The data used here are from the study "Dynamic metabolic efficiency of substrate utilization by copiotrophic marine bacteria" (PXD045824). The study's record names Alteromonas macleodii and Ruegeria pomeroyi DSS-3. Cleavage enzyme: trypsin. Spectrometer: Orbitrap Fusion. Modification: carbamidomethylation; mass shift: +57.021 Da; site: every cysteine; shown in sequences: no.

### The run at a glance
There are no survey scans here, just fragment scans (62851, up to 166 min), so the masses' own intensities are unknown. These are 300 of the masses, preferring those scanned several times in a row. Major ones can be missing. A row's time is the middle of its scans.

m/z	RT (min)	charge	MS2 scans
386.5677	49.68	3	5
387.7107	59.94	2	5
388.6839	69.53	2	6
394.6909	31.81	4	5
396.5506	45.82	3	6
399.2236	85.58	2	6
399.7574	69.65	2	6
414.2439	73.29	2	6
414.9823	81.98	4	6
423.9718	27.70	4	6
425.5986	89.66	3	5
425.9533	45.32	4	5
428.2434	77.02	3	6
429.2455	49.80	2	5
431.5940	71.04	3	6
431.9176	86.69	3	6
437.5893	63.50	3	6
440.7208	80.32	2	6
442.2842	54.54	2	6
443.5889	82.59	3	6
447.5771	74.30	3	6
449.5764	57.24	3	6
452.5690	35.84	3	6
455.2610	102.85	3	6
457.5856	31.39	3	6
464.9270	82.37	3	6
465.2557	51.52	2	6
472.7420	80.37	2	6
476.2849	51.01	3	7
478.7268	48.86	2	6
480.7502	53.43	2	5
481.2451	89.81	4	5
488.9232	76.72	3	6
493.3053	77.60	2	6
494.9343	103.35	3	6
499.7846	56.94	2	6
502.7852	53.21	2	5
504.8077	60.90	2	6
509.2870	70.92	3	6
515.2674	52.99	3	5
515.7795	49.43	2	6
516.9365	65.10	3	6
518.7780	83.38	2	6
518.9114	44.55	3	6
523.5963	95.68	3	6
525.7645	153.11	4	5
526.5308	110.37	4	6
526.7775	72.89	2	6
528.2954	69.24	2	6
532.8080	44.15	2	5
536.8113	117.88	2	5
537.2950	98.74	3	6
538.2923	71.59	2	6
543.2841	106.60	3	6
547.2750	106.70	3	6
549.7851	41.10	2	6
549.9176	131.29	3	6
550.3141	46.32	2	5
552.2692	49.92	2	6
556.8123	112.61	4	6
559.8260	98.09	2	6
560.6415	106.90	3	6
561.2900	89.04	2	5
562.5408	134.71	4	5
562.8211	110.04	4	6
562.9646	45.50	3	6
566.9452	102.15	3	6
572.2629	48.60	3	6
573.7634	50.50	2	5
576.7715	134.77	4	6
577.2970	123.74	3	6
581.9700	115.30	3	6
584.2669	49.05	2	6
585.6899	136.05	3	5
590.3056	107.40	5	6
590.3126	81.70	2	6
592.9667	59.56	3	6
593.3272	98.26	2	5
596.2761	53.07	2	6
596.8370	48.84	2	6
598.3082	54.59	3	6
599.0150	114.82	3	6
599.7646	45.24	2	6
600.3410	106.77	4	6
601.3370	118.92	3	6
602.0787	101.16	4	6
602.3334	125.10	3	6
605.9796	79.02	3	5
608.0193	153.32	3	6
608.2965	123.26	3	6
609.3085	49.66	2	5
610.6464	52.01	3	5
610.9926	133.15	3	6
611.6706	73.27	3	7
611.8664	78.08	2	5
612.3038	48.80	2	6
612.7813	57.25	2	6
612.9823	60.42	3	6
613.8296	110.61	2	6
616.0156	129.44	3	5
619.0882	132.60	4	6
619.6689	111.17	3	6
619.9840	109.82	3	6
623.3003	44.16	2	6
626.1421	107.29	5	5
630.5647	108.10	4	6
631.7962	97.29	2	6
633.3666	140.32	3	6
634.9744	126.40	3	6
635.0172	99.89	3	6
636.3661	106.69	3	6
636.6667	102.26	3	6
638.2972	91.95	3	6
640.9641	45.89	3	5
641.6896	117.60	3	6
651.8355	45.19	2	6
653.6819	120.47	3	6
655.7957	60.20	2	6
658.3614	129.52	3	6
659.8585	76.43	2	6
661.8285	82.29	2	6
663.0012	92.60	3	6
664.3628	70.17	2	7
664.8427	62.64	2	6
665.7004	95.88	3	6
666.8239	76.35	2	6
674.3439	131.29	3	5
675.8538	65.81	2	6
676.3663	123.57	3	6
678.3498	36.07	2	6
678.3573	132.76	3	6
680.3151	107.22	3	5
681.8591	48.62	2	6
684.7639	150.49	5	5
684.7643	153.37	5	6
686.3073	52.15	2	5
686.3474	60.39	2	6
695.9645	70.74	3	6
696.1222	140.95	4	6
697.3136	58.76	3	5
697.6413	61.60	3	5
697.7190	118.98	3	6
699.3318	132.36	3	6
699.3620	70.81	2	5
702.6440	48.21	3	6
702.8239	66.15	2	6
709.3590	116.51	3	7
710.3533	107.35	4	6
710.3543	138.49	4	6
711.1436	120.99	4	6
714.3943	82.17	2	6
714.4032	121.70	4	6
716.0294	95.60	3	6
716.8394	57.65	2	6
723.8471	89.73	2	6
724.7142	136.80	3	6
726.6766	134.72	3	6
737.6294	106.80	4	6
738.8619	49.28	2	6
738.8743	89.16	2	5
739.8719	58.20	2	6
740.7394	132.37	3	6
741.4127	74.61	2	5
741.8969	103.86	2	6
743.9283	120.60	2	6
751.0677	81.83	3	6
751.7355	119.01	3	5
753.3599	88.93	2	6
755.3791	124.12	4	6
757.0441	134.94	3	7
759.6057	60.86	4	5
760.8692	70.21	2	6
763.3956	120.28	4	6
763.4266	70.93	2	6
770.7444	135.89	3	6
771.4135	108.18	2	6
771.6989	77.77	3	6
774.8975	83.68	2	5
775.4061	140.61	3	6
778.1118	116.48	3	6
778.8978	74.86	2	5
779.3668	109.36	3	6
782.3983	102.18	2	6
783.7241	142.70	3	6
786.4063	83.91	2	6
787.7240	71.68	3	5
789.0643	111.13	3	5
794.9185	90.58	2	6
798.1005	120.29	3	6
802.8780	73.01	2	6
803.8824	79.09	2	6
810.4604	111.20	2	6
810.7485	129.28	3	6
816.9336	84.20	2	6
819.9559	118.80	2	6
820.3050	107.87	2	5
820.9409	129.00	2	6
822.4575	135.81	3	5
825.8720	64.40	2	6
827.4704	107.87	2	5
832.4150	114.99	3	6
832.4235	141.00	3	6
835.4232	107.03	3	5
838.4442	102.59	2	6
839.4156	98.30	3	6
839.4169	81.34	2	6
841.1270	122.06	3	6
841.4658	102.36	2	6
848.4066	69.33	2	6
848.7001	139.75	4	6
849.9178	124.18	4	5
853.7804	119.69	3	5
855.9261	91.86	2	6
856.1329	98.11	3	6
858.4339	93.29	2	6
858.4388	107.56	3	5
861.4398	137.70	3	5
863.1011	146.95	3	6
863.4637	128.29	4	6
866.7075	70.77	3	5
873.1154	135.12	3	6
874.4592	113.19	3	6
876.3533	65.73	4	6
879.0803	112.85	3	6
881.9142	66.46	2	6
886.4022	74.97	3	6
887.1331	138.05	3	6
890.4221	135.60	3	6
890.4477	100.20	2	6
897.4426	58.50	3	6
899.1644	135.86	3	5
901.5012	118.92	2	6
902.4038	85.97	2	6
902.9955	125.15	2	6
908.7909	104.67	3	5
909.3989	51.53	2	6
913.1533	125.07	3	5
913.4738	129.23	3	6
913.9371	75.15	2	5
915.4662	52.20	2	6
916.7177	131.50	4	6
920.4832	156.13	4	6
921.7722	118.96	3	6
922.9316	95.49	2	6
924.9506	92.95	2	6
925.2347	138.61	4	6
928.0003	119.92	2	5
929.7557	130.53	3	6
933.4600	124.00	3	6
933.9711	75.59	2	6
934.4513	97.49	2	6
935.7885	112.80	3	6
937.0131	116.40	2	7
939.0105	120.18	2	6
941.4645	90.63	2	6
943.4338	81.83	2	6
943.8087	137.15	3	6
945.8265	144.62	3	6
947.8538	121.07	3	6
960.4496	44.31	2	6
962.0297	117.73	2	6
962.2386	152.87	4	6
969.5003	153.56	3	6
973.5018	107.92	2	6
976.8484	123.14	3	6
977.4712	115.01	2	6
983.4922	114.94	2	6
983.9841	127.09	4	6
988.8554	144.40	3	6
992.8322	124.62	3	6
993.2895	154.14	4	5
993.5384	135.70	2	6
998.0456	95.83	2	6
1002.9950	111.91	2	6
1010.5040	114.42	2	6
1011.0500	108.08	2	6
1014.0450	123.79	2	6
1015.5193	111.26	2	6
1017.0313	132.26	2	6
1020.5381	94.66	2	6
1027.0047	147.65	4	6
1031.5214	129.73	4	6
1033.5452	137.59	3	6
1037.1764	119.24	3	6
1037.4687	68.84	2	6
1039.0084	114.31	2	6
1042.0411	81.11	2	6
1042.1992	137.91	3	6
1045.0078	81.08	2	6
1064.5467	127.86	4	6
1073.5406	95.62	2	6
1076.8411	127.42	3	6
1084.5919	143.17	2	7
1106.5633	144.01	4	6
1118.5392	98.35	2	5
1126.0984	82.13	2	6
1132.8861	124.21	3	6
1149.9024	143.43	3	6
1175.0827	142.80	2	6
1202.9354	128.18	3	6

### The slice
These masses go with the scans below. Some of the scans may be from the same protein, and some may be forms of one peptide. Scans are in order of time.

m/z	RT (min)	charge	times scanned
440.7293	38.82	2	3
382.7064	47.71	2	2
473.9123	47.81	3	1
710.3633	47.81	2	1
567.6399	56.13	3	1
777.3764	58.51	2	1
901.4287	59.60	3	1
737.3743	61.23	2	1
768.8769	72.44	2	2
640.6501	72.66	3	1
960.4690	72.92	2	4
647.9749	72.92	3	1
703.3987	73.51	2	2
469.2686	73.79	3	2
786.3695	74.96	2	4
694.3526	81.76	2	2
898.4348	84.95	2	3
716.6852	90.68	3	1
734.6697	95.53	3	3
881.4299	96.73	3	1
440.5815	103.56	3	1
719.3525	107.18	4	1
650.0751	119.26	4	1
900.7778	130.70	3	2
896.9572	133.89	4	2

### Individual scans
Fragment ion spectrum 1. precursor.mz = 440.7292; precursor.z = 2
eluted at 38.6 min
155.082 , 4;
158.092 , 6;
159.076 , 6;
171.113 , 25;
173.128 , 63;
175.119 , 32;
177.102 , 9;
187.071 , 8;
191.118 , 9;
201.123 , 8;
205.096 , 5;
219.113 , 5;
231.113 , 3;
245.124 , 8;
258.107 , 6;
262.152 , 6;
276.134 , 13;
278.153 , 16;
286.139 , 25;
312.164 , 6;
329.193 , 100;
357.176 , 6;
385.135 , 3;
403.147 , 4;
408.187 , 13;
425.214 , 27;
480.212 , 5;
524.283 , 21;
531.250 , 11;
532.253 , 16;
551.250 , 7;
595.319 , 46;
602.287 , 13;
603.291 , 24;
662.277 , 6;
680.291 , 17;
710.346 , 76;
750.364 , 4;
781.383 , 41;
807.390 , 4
Peak assignments:
175.119 y1+
262.152 y2+
425.214 y3+
524.283 y4+
595.319 y5+
710.346 y6+
781.383 y7+
171.113 b2+
286.139 b3+
357.176 b4+
158.092 y1-NH3+
245.124 y2-NH3+
408.187 y3-NH3+
159.076 AD-CO internal
187.071 AD internal
258.107 ADA internal
First choice: VADAVYSR
Posterior probability: 0.99
Other candidates: none close
Source protein: Tol-Pal system protein TolB (tolB, Q5LNU4)

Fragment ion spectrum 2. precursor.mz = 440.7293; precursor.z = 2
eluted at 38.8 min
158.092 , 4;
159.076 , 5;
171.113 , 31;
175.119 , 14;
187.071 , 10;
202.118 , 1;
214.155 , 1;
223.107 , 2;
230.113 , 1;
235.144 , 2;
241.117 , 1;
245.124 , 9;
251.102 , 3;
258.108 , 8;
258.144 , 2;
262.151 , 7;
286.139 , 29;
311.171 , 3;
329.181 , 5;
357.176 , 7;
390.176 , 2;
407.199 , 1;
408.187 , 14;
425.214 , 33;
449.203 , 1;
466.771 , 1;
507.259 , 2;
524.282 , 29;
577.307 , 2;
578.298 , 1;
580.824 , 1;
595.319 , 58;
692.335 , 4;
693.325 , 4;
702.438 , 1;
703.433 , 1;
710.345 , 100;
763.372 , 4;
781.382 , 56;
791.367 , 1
Same precursor as scan 1 and at about the same time. Recurring here: scan 1's b4+, y1+, y2+, y3+, y4+, y5+, y6+ and y7+.
Peak assignments:
175.119 y1+
262.151 y2+
425.214 y3+
524.282 y4+
595.319 y5+
710.345 y6+
781.382 y7+
171.113 b2+
286.139 b3+
357.176 b4+
158.092 y1-NH3+
245.124 y2-NH3+
407.199 y3-H2O+
408.187 y3-NH3+
507.259 y4-NH3+
577.307 y5-H2O+
578.298 y5-NH3+
692.335 y6-H2O+
693.325 y6-NH3+
763.372 y7-H2O+
258.144 a3+
329.181 a4+
159.076 AD-CO internal
187.071 AD internal
223.107 YS-CO internal
251.102 YS internal
258.108 ADA internal
449.203 DAVY internal
First choice: VADAVYSR
Posterior probability: 0.99
Other candidates: none close
Source protein: Tol-Pal system protein TolB (tolB, Q5LNU4)

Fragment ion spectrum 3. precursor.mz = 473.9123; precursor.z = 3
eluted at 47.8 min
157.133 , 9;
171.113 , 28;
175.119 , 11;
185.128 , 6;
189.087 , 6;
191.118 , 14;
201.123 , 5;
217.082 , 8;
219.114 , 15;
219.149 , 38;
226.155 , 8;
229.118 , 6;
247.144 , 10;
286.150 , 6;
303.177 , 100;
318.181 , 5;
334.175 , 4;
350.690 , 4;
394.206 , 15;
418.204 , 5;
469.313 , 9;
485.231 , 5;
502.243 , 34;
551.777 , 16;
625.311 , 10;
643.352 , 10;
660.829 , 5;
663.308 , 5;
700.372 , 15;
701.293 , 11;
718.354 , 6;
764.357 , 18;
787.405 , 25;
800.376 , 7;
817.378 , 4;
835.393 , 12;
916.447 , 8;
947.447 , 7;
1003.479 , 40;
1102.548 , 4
Peak assignments:
175.119 y1+
303.177 y2+
418.204 y3+
643.352 y5+
700.372 y6+
350.690 y6++
787.405 y7+
394.206 y7++
916.447 y8+
1003.479 y9+
502.243 y9++
1102.548 y10+
551.777 y10++
625.311 y11++
660.829 y12++
171.113 b2+
318.181 b3+
286.150 y2-NH3+
189.087 SE-CO internal
191.118 AF-CO internal
217.082 SE internal
219.114 AF internal
219.149 FV-CO internal
226.155 PK internal
247.144 FV internal
334.175 FVS internal
First choice: VAFVSESGPKDQR
Posterior probability: 0.99
Other candidates: none close
Source protein: Tol-Pal system protein TolB (tolB, Q5LNU4)

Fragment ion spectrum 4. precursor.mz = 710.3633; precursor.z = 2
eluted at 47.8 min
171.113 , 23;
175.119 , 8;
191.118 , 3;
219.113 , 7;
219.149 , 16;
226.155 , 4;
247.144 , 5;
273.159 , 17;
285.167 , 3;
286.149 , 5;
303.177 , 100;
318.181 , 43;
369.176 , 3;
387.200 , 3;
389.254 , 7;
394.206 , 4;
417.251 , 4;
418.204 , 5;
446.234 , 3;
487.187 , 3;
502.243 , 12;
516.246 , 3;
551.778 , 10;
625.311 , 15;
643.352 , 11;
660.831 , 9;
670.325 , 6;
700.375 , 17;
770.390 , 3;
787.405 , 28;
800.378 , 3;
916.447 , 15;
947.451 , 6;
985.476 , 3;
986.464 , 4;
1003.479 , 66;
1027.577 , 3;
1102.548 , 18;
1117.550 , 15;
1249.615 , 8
The same neutral mass as scan 3, at another charge and at about the same time. Recurring here: that scan's y7++, y8+, y9+, y9++, y10+, y10++, y11++ and y12++.
Peak assignments:
175.119 y1+
303.177 y2+
418.204 y3+
643.352 y5+
700.375 y6+
787.405 y7+
394.206 y7++
916.447 y8+
1003.479 y9+
502.243 y9++
1102.548 y10+
551.778 y10++
1249.615 y11+
625.311 y11++
660.831 y12++
171.113 b2+
318.181 b3+
417.251 b4+
1117.550 b11+
285.167 y2-H2O+
286.149 y2-NH3+
985.476 y9-H2O+
389.254 a4+
191.118 AF-CO internal
219.113 AF internal
219.149 FV-CO internal
226.155 PK internal
247.144 FV internal
First choice: VAFVSESGPKDQR
Posterior probability: 0.99
Other candidates: none close
Source protein: Tol-Pal system protein TolB (tolB, Q5LNU4)

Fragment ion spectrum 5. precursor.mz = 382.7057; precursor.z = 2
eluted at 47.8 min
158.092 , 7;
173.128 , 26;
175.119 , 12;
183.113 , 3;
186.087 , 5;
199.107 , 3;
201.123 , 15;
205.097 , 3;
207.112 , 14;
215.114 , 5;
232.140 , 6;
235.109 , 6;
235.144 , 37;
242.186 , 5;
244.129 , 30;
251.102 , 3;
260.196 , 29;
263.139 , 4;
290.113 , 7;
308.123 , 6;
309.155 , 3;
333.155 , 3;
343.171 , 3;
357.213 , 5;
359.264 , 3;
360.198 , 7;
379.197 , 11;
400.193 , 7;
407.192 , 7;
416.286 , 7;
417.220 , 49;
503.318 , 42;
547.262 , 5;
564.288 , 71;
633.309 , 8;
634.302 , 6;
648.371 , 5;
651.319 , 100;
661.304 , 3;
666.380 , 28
Peak assignments:
175.119 y1+
232.140 y2+
360.198 y3+
417.220 y4+
564.288 y5+
651.319 y6+
201.123 b2+
158.092 y1-NH3+
215.114 y2-NH3+
343.171 y3-NH3+
400.193 y4-NH3+
547.262 y5-NH3+
633.309 y6-H2O+
183.113 b2-H2O+
173.128 a2+
186.087 GQ internal
205.097 FG internal
207.112 SF-CO internal
235.109 SF internal
333.155 FGQ internal
First choice: ISFGQGR
Posterior probability: 0.99
Other candidates: none close
Source protein: Tol-Pal system protein TolB (tolB, Q5LNU4)
Further peaks fit a co-eluting peptide: VYSGVLK, charge 2, m/z 383.23; its peaks: y2+ 260.196, b2+ 263.139, y3+ 359.264, b4+ 407.192, y4+ 416.286, y5+ 503.318, y6+ 666.380

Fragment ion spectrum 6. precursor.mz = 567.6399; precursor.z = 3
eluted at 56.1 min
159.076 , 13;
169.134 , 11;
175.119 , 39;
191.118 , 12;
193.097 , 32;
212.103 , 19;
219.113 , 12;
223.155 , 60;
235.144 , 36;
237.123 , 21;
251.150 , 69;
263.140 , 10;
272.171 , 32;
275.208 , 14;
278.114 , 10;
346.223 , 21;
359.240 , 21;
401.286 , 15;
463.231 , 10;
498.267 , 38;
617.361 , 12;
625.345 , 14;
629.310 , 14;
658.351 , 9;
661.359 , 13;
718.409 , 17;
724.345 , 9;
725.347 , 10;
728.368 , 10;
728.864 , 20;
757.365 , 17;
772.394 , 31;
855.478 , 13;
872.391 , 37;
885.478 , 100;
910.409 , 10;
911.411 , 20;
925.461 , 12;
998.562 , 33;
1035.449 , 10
Peak assignments:
175.119 y1+
401.286 y3+
617.361 y5+
718.409 y6+
728.368 y12-H2O++
728.864 y12-NH3++
First choice: VKQTFQNHTTDLIR
Posterior probability: 0.90
Other candidates: none close
Source protein: Type I secretion target repeat protein (SPO3673, Q5LM90)
Further peaks fit a co-eluting peptide: HLLNSPDIAR, charge 2, m/z 568.31; its peaks: b2+ 251.150, y3+ 359.240, y6+ 658.351, y7+ 772.394, y8+ 885.478, y9+ 998.562

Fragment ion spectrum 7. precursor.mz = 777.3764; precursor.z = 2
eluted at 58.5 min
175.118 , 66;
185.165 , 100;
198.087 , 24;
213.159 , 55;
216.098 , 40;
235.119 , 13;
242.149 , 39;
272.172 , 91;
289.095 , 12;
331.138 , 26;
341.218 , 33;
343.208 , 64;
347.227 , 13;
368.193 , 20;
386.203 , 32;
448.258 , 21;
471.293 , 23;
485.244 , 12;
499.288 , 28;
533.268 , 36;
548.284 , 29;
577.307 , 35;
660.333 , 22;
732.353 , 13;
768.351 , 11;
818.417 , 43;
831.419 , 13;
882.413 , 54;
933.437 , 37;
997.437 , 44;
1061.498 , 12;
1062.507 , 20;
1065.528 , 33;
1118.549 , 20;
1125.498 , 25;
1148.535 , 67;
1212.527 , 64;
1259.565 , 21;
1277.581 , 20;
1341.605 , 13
Peak assignments:
175.118 y1+
272.172 y2+
343.208 y3+
577.307 y5+
882.413 y8+
997.437 y9+
1125.498 y10+
1212.527 y11+
213.159 b2+
341.218 b3+
818.417 y8-CH4SO+
933.437 y9-CH4SO+
1061.498 y10-CH4SO+
1148.535 y11-CH4SO+
185.165 a2+
198.087 QS-H2O internal
216.098 QS internal
242.149 LQ internal
1062.507 y10-CH4SO+ iso1
First choice: VLQSQDGTM[Oxidation]SFAPR selected as M+1
Posterior probability: 0.99
Other candidates: none close
Source protein: Tol-Pal system protein TolB (tolB, Q5LNU4)

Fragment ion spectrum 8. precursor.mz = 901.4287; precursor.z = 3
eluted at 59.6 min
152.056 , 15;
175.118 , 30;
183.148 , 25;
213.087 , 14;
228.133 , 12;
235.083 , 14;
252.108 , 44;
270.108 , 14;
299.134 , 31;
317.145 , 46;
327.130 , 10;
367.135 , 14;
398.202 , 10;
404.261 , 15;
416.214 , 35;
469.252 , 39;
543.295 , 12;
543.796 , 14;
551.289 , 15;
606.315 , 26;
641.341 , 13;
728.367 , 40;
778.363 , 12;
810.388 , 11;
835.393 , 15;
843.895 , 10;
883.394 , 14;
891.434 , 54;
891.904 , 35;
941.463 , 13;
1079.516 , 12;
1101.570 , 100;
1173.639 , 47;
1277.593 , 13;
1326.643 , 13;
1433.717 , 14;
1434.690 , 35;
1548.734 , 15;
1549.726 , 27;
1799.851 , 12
Peak assignments:
469.252 y4+
641.341 y6+
728.367 y7+
891.434 y8+
1101.570 y10+
551.289 y10++
1799.851 y18+
1079.516 y22++
317.145 b3+
416.214 b4+
1326.643 y13-H2O+
891.904 y18-NH3++
299.134 b3-H2O+
398.202 b4-H2O+
213.087 PD internal
228.133 QV internal
270.108 GPD internal
327.130 GGPD internal
First choice: TSQVQTGTVEGGPDGGQ[Deamidated]PIYSTAHQGK selected as M+1
Posterior probability: 0.40
Other candidates: TSQVQ[Deamidated]TGTVEGGPDGGQPIYSTAHQGK selected as M+1 - 0.30; TSQVQTGTVEGGPDGGQPIYSTAHQGK selected as M+2 - 0.20
Source protein: Type I secretion target repeat protein (SPO3673, Q5LM90)

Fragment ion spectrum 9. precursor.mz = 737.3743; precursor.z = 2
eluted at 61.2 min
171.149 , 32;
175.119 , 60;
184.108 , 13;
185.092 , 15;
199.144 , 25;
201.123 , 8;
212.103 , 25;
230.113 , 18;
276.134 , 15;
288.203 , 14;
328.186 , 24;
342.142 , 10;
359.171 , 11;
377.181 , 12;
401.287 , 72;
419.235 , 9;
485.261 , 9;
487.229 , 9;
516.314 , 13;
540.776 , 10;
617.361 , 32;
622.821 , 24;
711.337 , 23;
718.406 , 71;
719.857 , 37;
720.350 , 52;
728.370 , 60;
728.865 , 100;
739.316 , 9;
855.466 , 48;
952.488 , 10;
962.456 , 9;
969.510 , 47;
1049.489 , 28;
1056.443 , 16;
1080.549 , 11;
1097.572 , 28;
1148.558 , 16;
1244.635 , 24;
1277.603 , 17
Relative to scan 6, this peptide measures about 227.16 Da lighter. The peaks in common include scan 6's y1+, y3+, y5+ and y6+.
Peak assignments:
175.119 y1+
288.203 y2+
401.287 y3+
516.314 y4+
617.361 y5+
718.406 y6+
855.466 y7+
969.510 y8+
485.261 y8++
1097.572 y9+
1244.635 y10+
622.821 y10++
230.113 b2+
377.181 b3+
419.235 y7-H2O++
952.488 y8-NH3+
1080.549 y9-NH3+
540.776 y9-NH3++
212.103 b2-H2O+
359.171 b3-H2O+
487.229 b4-H2O+
739.316 b6-NH3+
1056.443 b9-NH3+
728.370 p-H2O++
728.865 p-NH3++
276.134 FQ internal
First choice: QTFQNHTTDLIR
Posterior probability: 0.99
Other candidates: none close
Source protein: Type I secretion target repeat protein (SPO3673, Q5LM90)

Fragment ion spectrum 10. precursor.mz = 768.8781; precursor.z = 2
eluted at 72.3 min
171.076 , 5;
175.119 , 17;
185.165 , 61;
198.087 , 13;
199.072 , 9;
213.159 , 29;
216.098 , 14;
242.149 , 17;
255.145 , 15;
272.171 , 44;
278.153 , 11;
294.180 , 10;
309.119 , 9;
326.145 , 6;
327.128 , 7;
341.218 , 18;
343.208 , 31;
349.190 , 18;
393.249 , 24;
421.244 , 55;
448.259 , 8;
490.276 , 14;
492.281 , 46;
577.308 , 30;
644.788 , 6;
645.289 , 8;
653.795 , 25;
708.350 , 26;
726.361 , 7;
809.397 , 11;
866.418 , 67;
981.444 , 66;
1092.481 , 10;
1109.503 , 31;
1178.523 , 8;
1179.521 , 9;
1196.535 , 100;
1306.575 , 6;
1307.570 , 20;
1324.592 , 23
Peak assignments:
175.119 y1+
272.171 y2+
343.208 y3+
490.276 y4+
577.308 y5+
708.350 y6+
809.397 y7+
866.418 y8+
981.444 y9+
1109.503 y10+
1196.535 y11+
1324.592 y12+
213.159 b2+
341.218 b3+
255.145 y2-NH3+
1092.481 y10-NH3+
1178.523 y11-H2O+
1306.575 y12-H2O+
1307.570 y12-NH3+
653.795 y12-H2O++
185.165 a2+
198.087 QS-H2O internal
216.098 QS internal
242.149 LQ internal
1179.521 y11-H2O+ iso1
First choice: VLQSQDGTMSFAPR
Posterior probability: 0.99
Other candidates: none close
Source protein: Tol-Pal system protein TolB (tolB, Q5LNU4)

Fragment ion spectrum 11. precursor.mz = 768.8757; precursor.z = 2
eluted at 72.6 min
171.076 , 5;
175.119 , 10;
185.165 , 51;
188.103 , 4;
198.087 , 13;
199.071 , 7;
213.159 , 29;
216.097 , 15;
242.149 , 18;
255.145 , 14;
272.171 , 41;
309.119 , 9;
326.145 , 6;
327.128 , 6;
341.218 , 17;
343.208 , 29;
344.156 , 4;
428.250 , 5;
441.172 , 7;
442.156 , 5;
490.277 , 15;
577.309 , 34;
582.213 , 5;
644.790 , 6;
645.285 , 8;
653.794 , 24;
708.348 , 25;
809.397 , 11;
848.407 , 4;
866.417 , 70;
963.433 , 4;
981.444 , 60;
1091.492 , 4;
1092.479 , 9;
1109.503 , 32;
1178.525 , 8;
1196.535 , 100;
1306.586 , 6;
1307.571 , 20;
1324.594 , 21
The same precursor as scan 10 and at about the same time. Shared peaks include that scan's y5+, y6+, y7+, y8+, y9+, y10+, y11+ and y12+.
Peak assignments:
175.119 y1+
272.171 y2+
343.208 y3+
490.277 y4+
577.309 y5+
708.348 y6+
809.397 y7+
866.417 y8+
981.444 y9+
1109.503 y10+
1196.535 y11+
1324.594 y12+
213.159 b2+
341.218 b3+
428.250 b4+
255.145 y2-NH3+
848.407 y8-H2O+
963.433 y9-H2O+
1091.492 y10-H2O+
1092.479 y10-NH3+
1178.525 y11-H2O+
1306.586 y12-H2O+
1307.571 y12-NH3+
653.794 y12-H2O++
185.165 a2+
188.103 QS-CO internal
198.087 QS-H2O internal
216.097 QS internal
242.149 LQ internal
326.145 QSQ-H2O internal
344.156 QSQ internal
First choice: VLQSQDGTMSFAPR
Posterior probability: 0.99
Other candidates: none close
Source protein: Tol-Pal system protein TolB (tolB, Q5LNU4)

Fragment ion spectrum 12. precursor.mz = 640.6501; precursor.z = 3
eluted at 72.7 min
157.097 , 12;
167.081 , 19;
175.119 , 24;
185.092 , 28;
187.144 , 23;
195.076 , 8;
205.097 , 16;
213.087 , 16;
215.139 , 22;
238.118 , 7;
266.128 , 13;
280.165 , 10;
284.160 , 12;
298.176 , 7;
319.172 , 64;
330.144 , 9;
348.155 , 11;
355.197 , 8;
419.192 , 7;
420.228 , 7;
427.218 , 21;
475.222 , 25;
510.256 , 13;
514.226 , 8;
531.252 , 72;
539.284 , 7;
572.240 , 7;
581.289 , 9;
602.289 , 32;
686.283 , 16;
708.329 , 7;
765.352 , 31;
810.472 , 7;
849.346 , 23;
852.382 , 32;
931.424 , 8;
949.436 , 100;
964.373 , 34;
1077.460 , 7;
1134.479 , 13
Peak assignments:
175.119 y1+
319.172 y3+
531.252 y5+
266.128 y5++
602.289 y6+
765.352 y7+
852.382 y8+
949.436 y9+
475.222 y9++
215.139 b2+
514.226 y5-NH3+
931.424 y9-H2O+
284.160 b3-H2O+
355.197 b4-H2O+
539.284 b6-H2O+
187.144 a2+
157.097 PS-CO internal
167.081 PS-H2O internal
185.092 PS internal
213.087 PD internal
280.165 PSI-H2O internal
298.176 PSI internal
330.144 PSY-H2O internal
348.155 PSY internal
419.192 APSY internal
427.218 PSIE internal
First choice: LTSAPSIETAPSYAPDGSR
Posterior probability: 0.90
Other candidates: none close
Source protein: Tol-Pal system protein TolB (tolB, Q5LNU4)

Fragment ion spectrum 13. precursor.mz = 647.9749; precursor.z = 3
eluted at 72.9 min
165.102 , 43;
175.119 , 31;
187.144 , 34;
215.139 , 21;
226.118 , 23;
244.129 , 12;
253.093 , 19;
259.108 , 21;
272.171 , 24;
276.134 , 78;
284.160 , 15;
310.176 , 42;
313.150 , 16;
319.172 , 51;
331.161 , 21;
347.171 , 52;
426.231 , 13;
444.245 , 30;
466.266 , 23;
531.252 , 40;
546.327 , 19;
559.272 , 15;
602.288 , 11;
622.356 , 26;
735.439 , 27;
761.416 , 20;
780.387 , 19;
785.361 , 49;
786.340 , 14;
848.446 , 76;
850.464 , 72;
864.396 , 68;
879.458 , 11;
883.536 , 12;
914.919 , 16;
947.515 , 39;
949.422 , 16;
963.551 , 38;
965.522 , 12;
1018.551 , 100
Peak assignments:
175.119 y1+
319.172 y3+
531.252 y5+
602.288 y6+
785.361 y15++
864.396 y17++
914.919 y18++
215.139 b2+
284.160 b3-H2O+
187.144 a2+
First choice: LTSAPSIETAPSYAPDGSR and a sodium ion in place of a proton (+21.982 Da), position not fixed by the fragments
Posterior probability: 0.40
Other candidates: another sequence or form - 0.60
Source protein: Tol-Pal system protein TolB (tolB, Q5LNU4), if the peptide is right

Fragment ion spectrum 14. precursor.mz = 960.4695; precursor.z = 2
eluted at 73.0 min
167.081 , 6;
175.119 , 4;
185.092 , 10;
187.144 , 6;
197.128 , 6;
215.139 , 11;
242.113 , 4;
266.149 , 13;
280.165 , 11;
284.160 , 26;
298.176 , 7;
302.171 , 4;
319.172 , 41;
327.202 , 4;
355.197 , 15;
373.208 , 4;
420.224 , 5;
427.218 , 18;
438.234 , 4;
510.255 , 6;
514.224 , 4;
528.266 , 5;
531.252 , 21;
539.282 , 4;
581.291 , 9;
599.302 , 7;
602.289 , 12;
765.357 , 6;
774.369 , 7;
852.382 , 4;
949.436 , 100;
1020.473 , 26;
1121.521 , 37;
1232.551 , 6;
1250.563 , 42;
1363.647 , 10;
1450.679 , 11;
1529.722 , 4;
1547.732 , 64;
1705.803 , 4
The same neutral mass as scan 12, in a different charge state and at about the same time. The peaks in common include that scan's b2+, y1+, y3+, y5+, y6+, y7+, y8+ and y9+.
Peak assignments:
175.119 y1+
319.172 y3+
531.252 y5+
602.289 y6+
765.357 y7+
852.382 y8+
949.436 y9+
1020.473 y10+
1121.521 y11+
1250.563 y12+
1363.647 y13+
1450.679 y14+
1547.732 y15+
774.369 y15++
1705.803 y17+
215.139 b2+
302.171 b3+
373.208 b4+
514.224 y5-NH3+
1232.551 y12-H2O+
1529.722 y15-H2O+
197.128 b2-H2O+
284.160 b3-H2O+
355.197 b4-H2O+
539.282 b6-H2O+
187.144 a2+
167.081 PS-H2O internal
185.092 PS internal
280.165 PSI-H2O internal
298.176 PSI internal
427.218 PSIE internal
528.266 PSIET internal
599.302 PSIETA internal
First choice: LTSAPSIETAPSYAPDGSR
Posterior probability: 0.99
Other candidates: none close
Source protein: Tol-Pal system protein TolB (tolB, Q5LNU4)

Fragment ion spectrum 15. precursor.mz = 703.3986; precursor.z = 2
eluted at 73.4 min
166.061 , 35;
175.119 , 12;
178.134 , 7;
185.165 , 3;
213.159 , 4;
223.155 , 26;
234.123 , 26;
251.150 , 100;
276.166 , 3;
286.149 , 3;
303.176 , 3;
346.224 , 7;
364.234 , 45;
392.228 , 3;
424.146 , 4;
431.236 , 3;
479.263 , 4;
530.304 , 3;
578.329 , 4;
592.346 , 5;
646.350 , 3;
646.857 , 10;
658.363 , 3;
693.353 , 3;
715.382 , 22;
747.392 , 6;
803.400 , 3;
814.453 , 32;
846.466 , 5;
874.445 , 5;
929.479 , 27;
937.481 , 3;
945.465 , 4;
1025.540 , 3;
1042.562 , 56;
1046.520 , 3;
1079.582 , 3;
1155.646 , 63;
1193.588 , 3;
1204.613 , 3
Peak assignments:
175.119 y1+
303.176 y2+
431.236 y3+
530.304 y4+
658.363 y5+
715.382 y6+
814.453 y7+
929.479 y8+
1042.562 y9+
1155.646 y10+
578.329 y10++
646.857 y11++
251.150 b2+
364.234 b3+
592.346 b5+
286.149 y2-NH3+
1025.540 y9-NH3+
346.224 b3-H2O+
223.155 a2+
479.263 HILD internal
First choice: IHILDVGQVQQR
Posterior probability: 0.99
Other candidates: none close
Source protein: Tol-Pal system protein TolB (tolB, Q5LNU4)

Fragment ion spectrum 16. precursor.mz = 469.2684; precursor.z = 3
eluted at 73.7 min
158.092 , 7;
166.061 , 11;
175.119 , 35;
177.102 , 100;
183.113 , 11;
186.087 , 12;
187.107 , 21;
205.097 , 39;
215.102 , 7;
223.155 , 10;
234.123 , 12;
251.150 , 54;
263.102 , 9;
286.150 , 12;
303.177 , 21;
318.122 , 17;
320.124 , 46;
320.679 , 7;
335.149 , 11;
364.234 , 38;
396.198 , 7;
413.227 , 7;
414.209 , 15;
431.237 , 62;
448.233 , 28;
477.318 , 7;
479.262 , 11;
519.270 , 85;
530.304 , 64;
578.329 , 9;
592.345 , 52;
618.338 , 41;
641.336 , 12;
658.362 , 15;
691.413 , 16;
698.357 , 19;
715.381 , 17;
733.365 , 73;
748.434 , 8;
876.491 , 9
The same neutral mass as scan 15, at another charge and at about the same time. The peaks in common include scan 15's b5+, y1+, y2+, y3+, y4+, y5+, y6+ and y10++.
Peak assignments:
175.119 y1+
303.177 y2+
431.237 y3+
530.304 y4+
658.362 y5+
715.381 y6+
578.329 y10++
251.150 b2+
364.234 b3+
477.318 b4+
592.345 b5+
691.413 b6+
748.434 b7+
876.491 b8+
158.092 y1-NH3+
286.150 y2-NH3+
413.227 y3-H2O+
414.209 y3-NH3+
641.336 y5-NH3+
698.357 y6-NH3+
223.155 a2+
186.087 GQ internal
187.107 DV-CO internal
215.102 DV internal
479.262 HILD internal
First choice: IHILDVGQVQQR
Posterior probability: 0.99
Other candidates: none close
Source protein: Tol-Pal system protein TolB (tolB, Q5LNU4)
Further peaks fit a co-eluting peptide: GFDVALCR, charge 2, m/z 469.23; its peaks: b2+ 205.097, b3+ 320.124, y2+ 335.149, y3+ 448.233, y4+ 519.270, y5+ 618.338, y6+ 733.365

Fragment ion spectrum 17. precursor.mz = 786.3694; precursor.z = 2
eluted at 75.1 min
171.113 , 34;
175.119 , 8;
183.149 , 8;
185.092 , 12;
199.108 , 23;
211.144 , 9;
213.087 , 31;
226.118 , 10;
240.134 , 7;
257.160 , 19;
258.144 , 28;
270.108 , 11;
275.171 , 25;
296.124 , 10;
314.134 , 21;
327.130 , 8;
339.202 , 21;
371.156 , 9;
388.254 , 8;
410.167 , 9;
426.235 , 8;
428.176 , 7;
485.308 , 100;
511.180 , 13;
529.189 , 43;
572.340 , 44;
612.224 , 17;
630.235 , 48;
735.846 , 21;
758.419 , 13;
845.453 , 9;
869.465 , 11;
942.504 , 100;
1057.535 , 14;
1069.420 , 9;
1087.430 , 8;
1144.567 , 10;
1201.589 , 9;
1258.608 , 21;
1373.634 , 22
Peak assignments:
275.171 y2+
388.254 y3+
485.308 y4+
572.340 y5+
758.419 y6+
845.453 y7+
942.504 y8+
1057.535 y9+
1144.567 y10+
1201.589 y11+
1258.608 y12+
1373.634 y13+
735.846 y14++
199.108 b2+
314.134 b3+
371.156 b4+
428.176 b5+
630.235 b7+
1087.430 b11+
257.160 y2-H2O+
258.144 y2-NH3+
296.124 b3-H2O+
410.167 b5-H2O+
612.224 b7-H2O+
1069.420 b11-H2O+
171.113 a2+
183.149 PL-CO internal
185.092 PS internal
211.144 PL internal
213.087 PD internal
270.108 PDG internal
327.130 PDGG internal
339.202 PLQ internal
426.235 SPLQ internal
529.189 PDGGSD internal
First choice: TPDGGSDPSWSPLQK
Posterior probability: 0.99
Other candidates: none close
Source protein: Tol-Pal system protein TolB (tolB, Q5LNU4)

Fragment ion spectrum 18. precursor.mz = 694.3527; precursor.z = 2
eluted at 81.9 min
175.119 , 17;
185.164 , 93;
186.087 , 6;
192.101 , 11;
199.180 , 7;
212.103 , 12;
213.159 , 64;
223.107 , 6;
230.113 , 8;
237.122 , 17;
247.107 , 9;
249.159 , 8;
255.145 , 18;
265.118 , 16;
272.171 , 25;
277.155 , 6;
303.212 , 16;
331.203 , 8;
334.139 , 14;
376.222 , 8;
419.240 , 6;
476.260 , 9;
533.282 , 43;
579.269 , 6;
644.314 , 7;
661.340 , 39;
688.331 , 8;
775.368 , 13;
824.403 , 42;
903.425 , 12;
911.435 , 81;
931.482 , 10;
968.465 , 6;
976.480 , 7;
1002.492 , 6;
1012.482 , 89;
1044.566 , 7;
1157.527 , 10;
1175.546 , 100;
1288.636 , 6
Peak assignments:
175.119 y1+
272.171 y2+
419.240 y3+
476.260 y4+
533.282 y5+
661.340 y6+
824.403 y7+
911.435 y8+
1012.482 y9+
1175.546 y10+
1288.636 y11+
213.159 b2+
376.222 b3+
255.145 y2-NH3+
644.314 y6-NH3+
1157.527 y10-H2O+
579.269 y10-H2O++
185.164 a2+
186.087 QG internal
237.122 YT-CO internal
247.107 YT-H2O internal
249.159 LY-CO internal
265.118 YT internal
277.155 LY internal
First choice: VLYTSYQGGFPR
Posterior probability: 0.99
Other candidates: none close
Source protein: Tol-Pal system protein TolB (tolB, Q5LNU4)

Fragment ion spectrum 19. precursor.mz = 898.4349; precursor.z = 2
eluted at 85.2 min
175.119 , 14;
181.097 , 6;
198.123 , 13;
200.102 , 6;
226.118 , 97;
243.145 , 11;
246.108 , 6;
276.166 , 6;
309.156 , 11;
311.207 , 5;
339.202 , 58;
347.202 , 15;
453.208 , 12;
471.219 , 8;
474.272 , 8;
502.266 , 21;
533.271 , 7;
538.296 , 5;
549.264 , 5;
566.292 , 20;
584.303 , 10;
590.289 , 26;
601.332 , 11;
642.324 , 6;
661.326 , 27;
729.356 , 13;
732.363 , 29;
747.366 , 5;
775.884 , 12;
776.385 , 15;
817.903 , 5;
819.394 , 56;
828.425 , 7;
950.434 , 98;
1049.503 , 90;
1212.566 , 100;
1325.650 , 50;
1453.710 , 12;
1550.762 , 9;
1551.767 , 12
Peak assignments:
175.119 y1+
276.166 y2+
347.202 y3+
533.271 y5+
590.289 y6+
661.326 y7+
732.363 y8+
819.394 y9+
950.434 y10+
1049.503 y11+
1212.566 y12+
1325.650 y13+
1453.710 y14+
1550.762 y15+
775.884 y15++
246.108 b3+
471.219 b5+
584.303 b6+
747.366 b7+
817.903 y16-NH3++
453.208 b5-H2O+
566.292 b6-H2O+
729.356 b7-H2O+
828.425 b8-H2O+
198.123 PQ-CO internal
200.102 AAG internal
226.118 PQ internal
339.202 PQL internal
502.266 PQLY internal
601.332 PQLYV internal
776.385 y15++ iso1
1551.767 y15+ iso1
First choice: SGTPQLYVMSAAGGEATR
Posterior probability: 0.99
Other candidates: none close
Source protein: Tol-Pal system protein TolB (tolB, Q5LNU4)

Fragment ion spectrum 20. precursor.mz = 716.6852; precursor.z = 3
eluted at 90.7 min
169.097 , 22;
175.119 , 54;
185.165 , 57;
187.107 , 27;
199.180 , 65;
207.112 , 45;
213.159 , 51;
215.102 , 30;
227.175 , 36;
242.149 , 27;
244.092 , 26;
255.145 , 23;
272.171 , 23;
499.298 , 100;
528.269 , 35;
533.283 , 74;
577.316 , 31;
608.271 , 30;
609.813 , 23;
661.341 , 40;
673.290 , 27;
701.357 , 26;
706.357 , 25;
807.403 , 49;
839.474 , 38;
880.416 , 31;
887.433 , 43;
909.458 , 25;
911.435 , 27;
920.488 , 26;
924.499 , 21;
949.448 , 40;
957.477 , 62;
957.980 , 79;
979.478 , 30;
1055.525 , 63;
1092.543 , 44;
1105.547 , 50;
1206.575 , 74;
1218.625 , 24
Compared with scan 18, the neutral mass is about 760.34 Da heavier. The peaks in common include that scan's y1+, y2+, y5+, y6+ and y8+.
Peak assignments:
175.119 y1+
272.171 y2+
533.283 y5+
661.341 y6+
911.435 y8+
957.477 y17++
255.145 y2-NH3+
207.112 a2+
957.980 y17++ iso1
First choice: FSPTGDRVLYTSYQGGFPR
Posterior probability: 0.90
Other candidates: none close
Source protein: Tol-Pal system protein TolB (tolB, Q5LNU4)

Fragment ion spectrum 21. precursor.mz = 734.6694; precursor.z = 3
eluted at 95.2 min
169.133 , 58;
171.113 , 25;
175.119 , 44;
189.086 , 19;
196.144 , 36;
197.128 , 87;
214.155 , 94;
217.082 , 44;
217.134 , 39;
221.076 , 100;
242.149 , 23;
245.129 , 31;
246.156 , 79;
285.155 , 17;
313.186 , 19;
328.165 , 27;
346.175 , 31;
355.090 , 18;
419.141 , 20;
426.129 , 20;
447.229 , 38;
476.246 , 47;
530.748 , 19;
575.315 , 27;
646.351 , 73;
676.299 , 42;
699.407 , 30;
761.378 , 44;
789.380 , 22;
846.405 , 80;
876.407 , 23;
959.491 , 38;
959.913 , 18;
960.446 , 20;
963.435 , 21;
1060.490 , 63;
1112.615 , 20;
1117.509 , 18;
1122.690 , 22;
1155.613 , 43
Peak assignments: none
First choice: unknown

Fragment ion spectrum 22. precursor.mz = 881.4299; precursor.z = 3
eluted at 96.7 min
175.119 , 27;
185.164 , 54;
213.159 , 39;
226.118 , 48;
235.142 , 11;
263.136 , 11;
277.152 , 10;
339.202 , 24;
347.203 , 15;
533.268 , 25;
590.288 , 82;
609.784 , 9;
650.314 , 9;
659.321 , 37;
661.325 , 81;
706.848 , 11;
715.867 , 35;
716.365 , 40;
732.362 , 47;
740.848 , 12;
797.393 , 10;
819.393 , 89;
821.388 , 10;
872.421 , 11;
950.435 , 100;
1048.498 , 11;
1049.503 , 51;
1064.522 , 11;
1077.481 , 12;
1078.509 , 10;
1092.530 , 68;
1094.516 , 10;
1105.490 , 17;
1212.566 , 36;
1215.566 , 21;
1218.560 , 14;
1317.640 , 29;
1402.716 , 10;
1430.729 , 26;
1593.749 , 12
Relative to scan 19, the neutral mass is about 846.41 Da heavier. The peaks in common include that scan's y5+, y6+, y7+, y8+, y9+, y10+, y11+ and y12+. Moved by the same mass: scan 19's b3+ to 1092.530 (b10+ here), b5+ to 1317.640 (b12+ here), b6+ to 1430.729 (b13+ here).
Peak assignments:
175.119 y1+
347.203 y3+
533.268 y5+
590.288 y6+
661.325 y7+
732.362 y8+
819.393 y9+
950.435 y10+
1049.503 y11+
1212.566 y12+
1215.566 y23++
213.159 b2+
1092.530 b10+
1317.640 b12+
659.321 b12++
1430.729 b13+
715.867 b13++
797.393 b14++
650.314 b12-H2O++
185.164 a2+
226.118 PQ internal
235.142 YV-CO internal
263.136 YV internal
277.152 LY internal
339.202 PQL internal
716.365 b13++ iso1
First choice: IVFESDRSGTPQLYVMSAAGGEATR
Posterior probability: 0.99
Other candidates: none close
Source protein: Tol-Pal system protein TolB (tolB, Q5LNU4)

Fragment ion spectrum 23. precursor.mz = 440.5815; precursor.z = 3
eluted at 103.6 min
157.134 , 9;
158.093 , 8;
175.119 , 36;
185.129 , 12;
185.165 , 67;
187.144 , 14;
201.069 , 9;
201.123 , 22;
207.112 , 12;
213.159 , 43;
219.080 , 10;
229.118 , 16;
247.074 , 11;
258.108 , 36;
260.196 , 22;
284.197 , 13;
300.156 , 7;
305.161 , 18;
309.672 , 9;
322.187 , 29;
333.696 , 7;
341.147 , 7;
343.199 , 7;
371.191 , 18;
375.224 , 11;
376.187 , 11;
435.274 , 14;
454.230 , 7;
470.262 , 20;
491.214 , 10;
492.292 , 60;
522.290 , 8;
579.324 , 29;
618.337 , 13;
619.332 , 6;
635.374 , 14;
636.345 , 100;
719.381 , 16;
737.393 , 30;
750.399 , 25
Peak assignments:
175.119 y1+
322.187 y2+
435.274 y3+
492.292 y4+
579.324 y5+
636.345 y6+
737.393 y7+
213.159 b2+
284.197 b3+
470.262 b5+
158.093 y1-NH3+
305.161 y2-NH3+
618.337 y6-H2O+
309.672 y6-H2O++
719.381 y7-H2O+
185.165 a2+
157.134 LA-CO internal
185.129 LA internal
201.123 DL-CO internal
229.118 DL internal
258.108 AAD internal
300.156 ADL internal
371.191 LAAD internal
First choice: VLAADLTGSGLFR
Posterior probability: 0.99
Other candidates: none close
Source protein: Tol-Pal system protein TolB (tolB, Q5LNU4)
Further peaks fit a co-eluting peptide: MDLFDLK, charge 2, m/z 441.22; its peaks: b2+ 247.074, y2+ 260.196, y3+ 375.224, y4+ 522.290, y5+ 635.374, y6+ 750.399

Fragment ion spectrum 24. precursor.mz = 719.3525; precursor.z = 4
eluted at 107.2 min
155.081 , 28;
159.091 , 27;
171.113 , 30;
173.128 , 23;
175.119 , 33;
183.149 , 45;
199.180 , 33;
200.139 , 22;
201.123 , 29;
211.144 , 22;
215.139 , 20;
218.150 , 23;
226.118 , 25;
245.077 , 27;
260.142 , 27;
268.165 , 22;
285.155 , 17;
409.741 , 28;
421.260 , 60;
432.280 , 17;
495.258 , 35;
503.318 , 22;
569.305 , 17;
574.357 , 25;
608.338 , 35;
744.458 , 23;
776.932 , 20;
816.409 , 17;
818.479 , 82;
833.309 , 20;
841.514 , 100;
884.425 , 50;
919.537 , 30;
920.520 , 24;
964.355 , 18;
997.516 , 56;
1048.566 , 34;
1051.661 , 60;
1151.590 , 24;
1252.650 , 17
Peak assignments: none
First choice: no reliable match
A peptide near this m/z would explain some peaks: GLMAKPNGDIIETPIISNFK, charge 3, m/z 720.06; its peaks: b2+ 171.113, y4+ 495.258, y5+ 608.338, y7+ 818.479, b9+ 884.425, b10+ 997.516, y9+ 1048.566

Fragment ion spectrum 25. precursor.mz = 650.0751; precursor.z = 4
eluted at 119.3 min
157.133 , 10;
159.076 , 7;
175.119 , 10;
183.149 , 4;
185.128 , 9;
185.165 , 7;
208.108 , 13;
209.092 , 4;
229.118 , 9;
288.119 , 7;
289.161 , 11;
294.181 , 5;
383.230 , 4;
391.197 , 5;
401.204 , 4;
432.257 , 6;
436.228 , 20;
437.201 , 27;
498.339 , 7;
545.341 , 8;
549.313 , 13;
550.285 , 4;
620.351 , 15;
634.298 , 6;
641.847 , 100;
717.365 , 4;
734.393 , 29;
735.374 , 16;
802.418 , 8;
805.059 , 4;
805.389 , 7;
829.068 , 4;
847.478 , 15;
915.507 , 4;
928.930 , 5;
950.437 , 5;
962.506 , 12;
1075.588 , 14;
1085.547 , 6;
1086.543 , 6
Peak assignments: none
First choice: unassigned

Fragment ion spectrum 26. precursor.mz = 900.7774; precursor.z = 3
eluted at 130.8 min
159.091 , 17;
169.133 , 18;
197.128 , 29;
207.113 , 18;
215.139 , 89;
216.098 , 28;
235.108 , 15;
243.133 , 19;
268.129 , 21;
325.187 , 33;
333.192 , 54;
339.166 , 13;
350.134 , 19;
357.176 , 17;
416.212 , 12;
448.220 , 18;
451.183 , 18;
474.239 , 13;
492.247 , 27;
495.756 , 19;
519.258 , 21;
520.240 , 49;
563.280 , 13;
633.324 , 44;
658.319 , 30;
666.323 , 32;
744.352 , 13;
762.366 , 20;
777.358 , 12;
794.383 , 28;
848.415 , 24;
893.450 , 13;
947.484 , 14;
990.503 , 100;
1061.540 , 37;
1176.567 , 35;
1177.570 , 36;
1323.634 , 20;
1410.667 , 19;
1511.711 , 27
Peak assignments:
333.192 y2+
448.220 y3+
519.258 y4+
666.323 y5+
794.383 y6+
893.450 y7+
990.503 y8+
495.756 y8++
1061.540 y9+
1176.567 y10+
1323.634 y11+
1410.667 y12+
1511.711 y13+
243.133 b2+
762.366 b7+
216.098 y3-NH3++
777.358 y6-NH3+
744.352 b7-H2O+
215.139 a2+
169.133 PV-CO internal
197.128 PV internal
207.113 AY-CO internal
235.108 AY internal
325.187 PVQ internal
350.134 SFD internal
357.176 PSTA internal
416.212 SQVT internal
451.183 TSFD internal
492.247 YISQ internal
520.240 PSTAY internal
633.324 PSTAYI internal
658.319 PVQFAD internal
159.091 imm(W)
1177.570 y10+ iso1
First choice: EIPSTAYISQVTSFDAPVQFADWK
Posterior probability: 0.99
Other candidates: none close
Source protein: Tol-Pal system protein TolB (tolB, Q5LNU4)

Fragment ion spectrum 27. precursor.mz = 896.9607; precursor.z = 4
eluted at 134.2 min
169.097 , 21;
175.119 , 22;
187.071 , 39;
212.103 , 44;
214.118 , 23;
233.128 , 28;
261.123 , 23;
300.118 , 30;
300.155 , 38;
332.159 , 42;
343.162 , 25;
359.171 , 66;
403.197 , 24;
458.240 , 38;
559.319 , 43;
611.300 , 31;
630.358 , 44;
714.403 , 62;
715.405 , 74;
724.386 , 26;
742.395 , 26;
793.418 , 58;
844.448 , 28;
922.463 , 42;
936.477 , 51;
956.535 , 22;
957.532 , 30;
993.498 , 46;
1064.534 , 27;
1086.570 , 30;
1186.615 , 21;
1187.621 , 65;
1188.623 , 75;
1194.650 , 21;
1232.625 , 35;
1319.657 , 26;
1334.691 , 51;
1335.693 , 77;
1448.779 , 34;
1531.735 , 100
Peak assignments:
175.119 y1+
559.319 y5+
630.358 y6+
793.418 y7+
922.463 y8+
993.498 y9+
1064.534 y10+
1232.625 y12+
1319.657 y13+
1531.735 y15+
742.395 b7+
1194.650 b11+
611.300 b6-H2O+
724.386 b7-H2O+
714.403 a7+
214.118 AAA internal
300.118 PDS internal
300.155 EGI internal
332.159 PYA internal
343.162 AAAE internal
359.171 PNF internal
403.197 PYAA internal
458.240 PNFV internal
First choice: ITIDEGIIEPLPYAAPNFVPDSPAAAEYAAEIAR
Posterior probability: 0.90
Other candidates: none close
Source protein: Tol-Pal system protein TolB (tolB, Q5LNU4)

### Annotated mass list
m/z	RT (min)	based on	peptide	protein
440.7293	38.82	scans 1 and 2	VADAVYSR	tolB
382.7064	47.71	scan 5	ISFGQGR	tolB
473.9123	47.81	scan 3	VAFVSESGPKDQR	tolB
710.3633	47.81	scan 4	VAFVSESGPKDQR	tolB
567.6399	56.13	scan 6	VKQTFQNHTTDLIR	Type I secretion target repeat protein (Q5LM90)
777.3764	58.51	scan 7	VLQSQDGTM[Oxidation]SFAPR selected as M+1	tolB
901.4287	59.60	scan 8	TSQVQTGTVEGGPDGGQ[Deamidated]PIYSTAHQGK selected as M+1 (uncertain)	Type I secretion target repeat protein (Q5LM90)
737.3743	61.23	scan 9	QTFQNHTTDLIR	Type I secretion target repeat protein (Q5LM90)
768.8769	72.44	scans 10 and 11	VLQSQDGTMSFAPR	tolB
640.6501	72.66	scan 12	LTSAPSIETAPSYAPDGSR	tolB
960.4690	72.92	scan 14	LTSAPSIETAPSYAPDGSR	tolB
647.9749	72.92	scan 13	LTSAPSIETAPSYAPDGSR plus a sodium ion in place of a proton (+21.982 Da), site not determined (only a guess)	tolB, if the peptide is right
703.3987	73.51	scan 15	IHILDVGQVQQR	tolB
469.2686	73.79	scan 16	IHILDVGQVQQR	tolB
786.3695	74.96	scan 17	TPDGGSDPSWSPLQK	tolB
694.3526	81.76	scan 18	VLYTSYQGGFPR	tolB
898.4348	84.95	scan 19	SGTPQLYVMSAAGGEATR	tolB
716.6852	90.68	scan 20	FSPTGDRVLYTSYQGGFPR	tolB
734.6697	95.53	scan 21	unassigned	-
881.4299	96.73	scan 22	IVFESDRSGTPQLYVMSAAGGEATR	tolB
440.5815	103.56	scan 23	VLAADLTGSGLFR	tolB
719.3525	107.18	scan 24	unassigned	-
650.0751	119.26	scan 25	unassigned	-
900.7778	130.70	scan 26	EIPSTAYISQVTSFDAPVQFADWK	tolB
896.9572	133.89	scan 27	ITIDEGIIEPLPYAAPNFVPDSPAAAEYAAEIAR	tolB

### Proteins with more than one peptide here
- Scans 1, 2, 3, 4, 5, 7, 10, 11, 12, 14, 15, 16, 17, 18, 19, 20, 22, 23, 26 and 27: 14 peptides of Tol-Pal system protein TolB (tolB, Q5LNU4). These scans cover residues 28-98, 152-159, 171-183, 212-256, 289-339 and 425-439 of its 439 residues. Scan 13 may belong here too.
- Scans 6, 8 and 9: 3 peptides of Type I secretion target repeat protein (SPO3673, Q5LM90). These scans cover residues 248-261 and 981-1007 of its 2164 residues.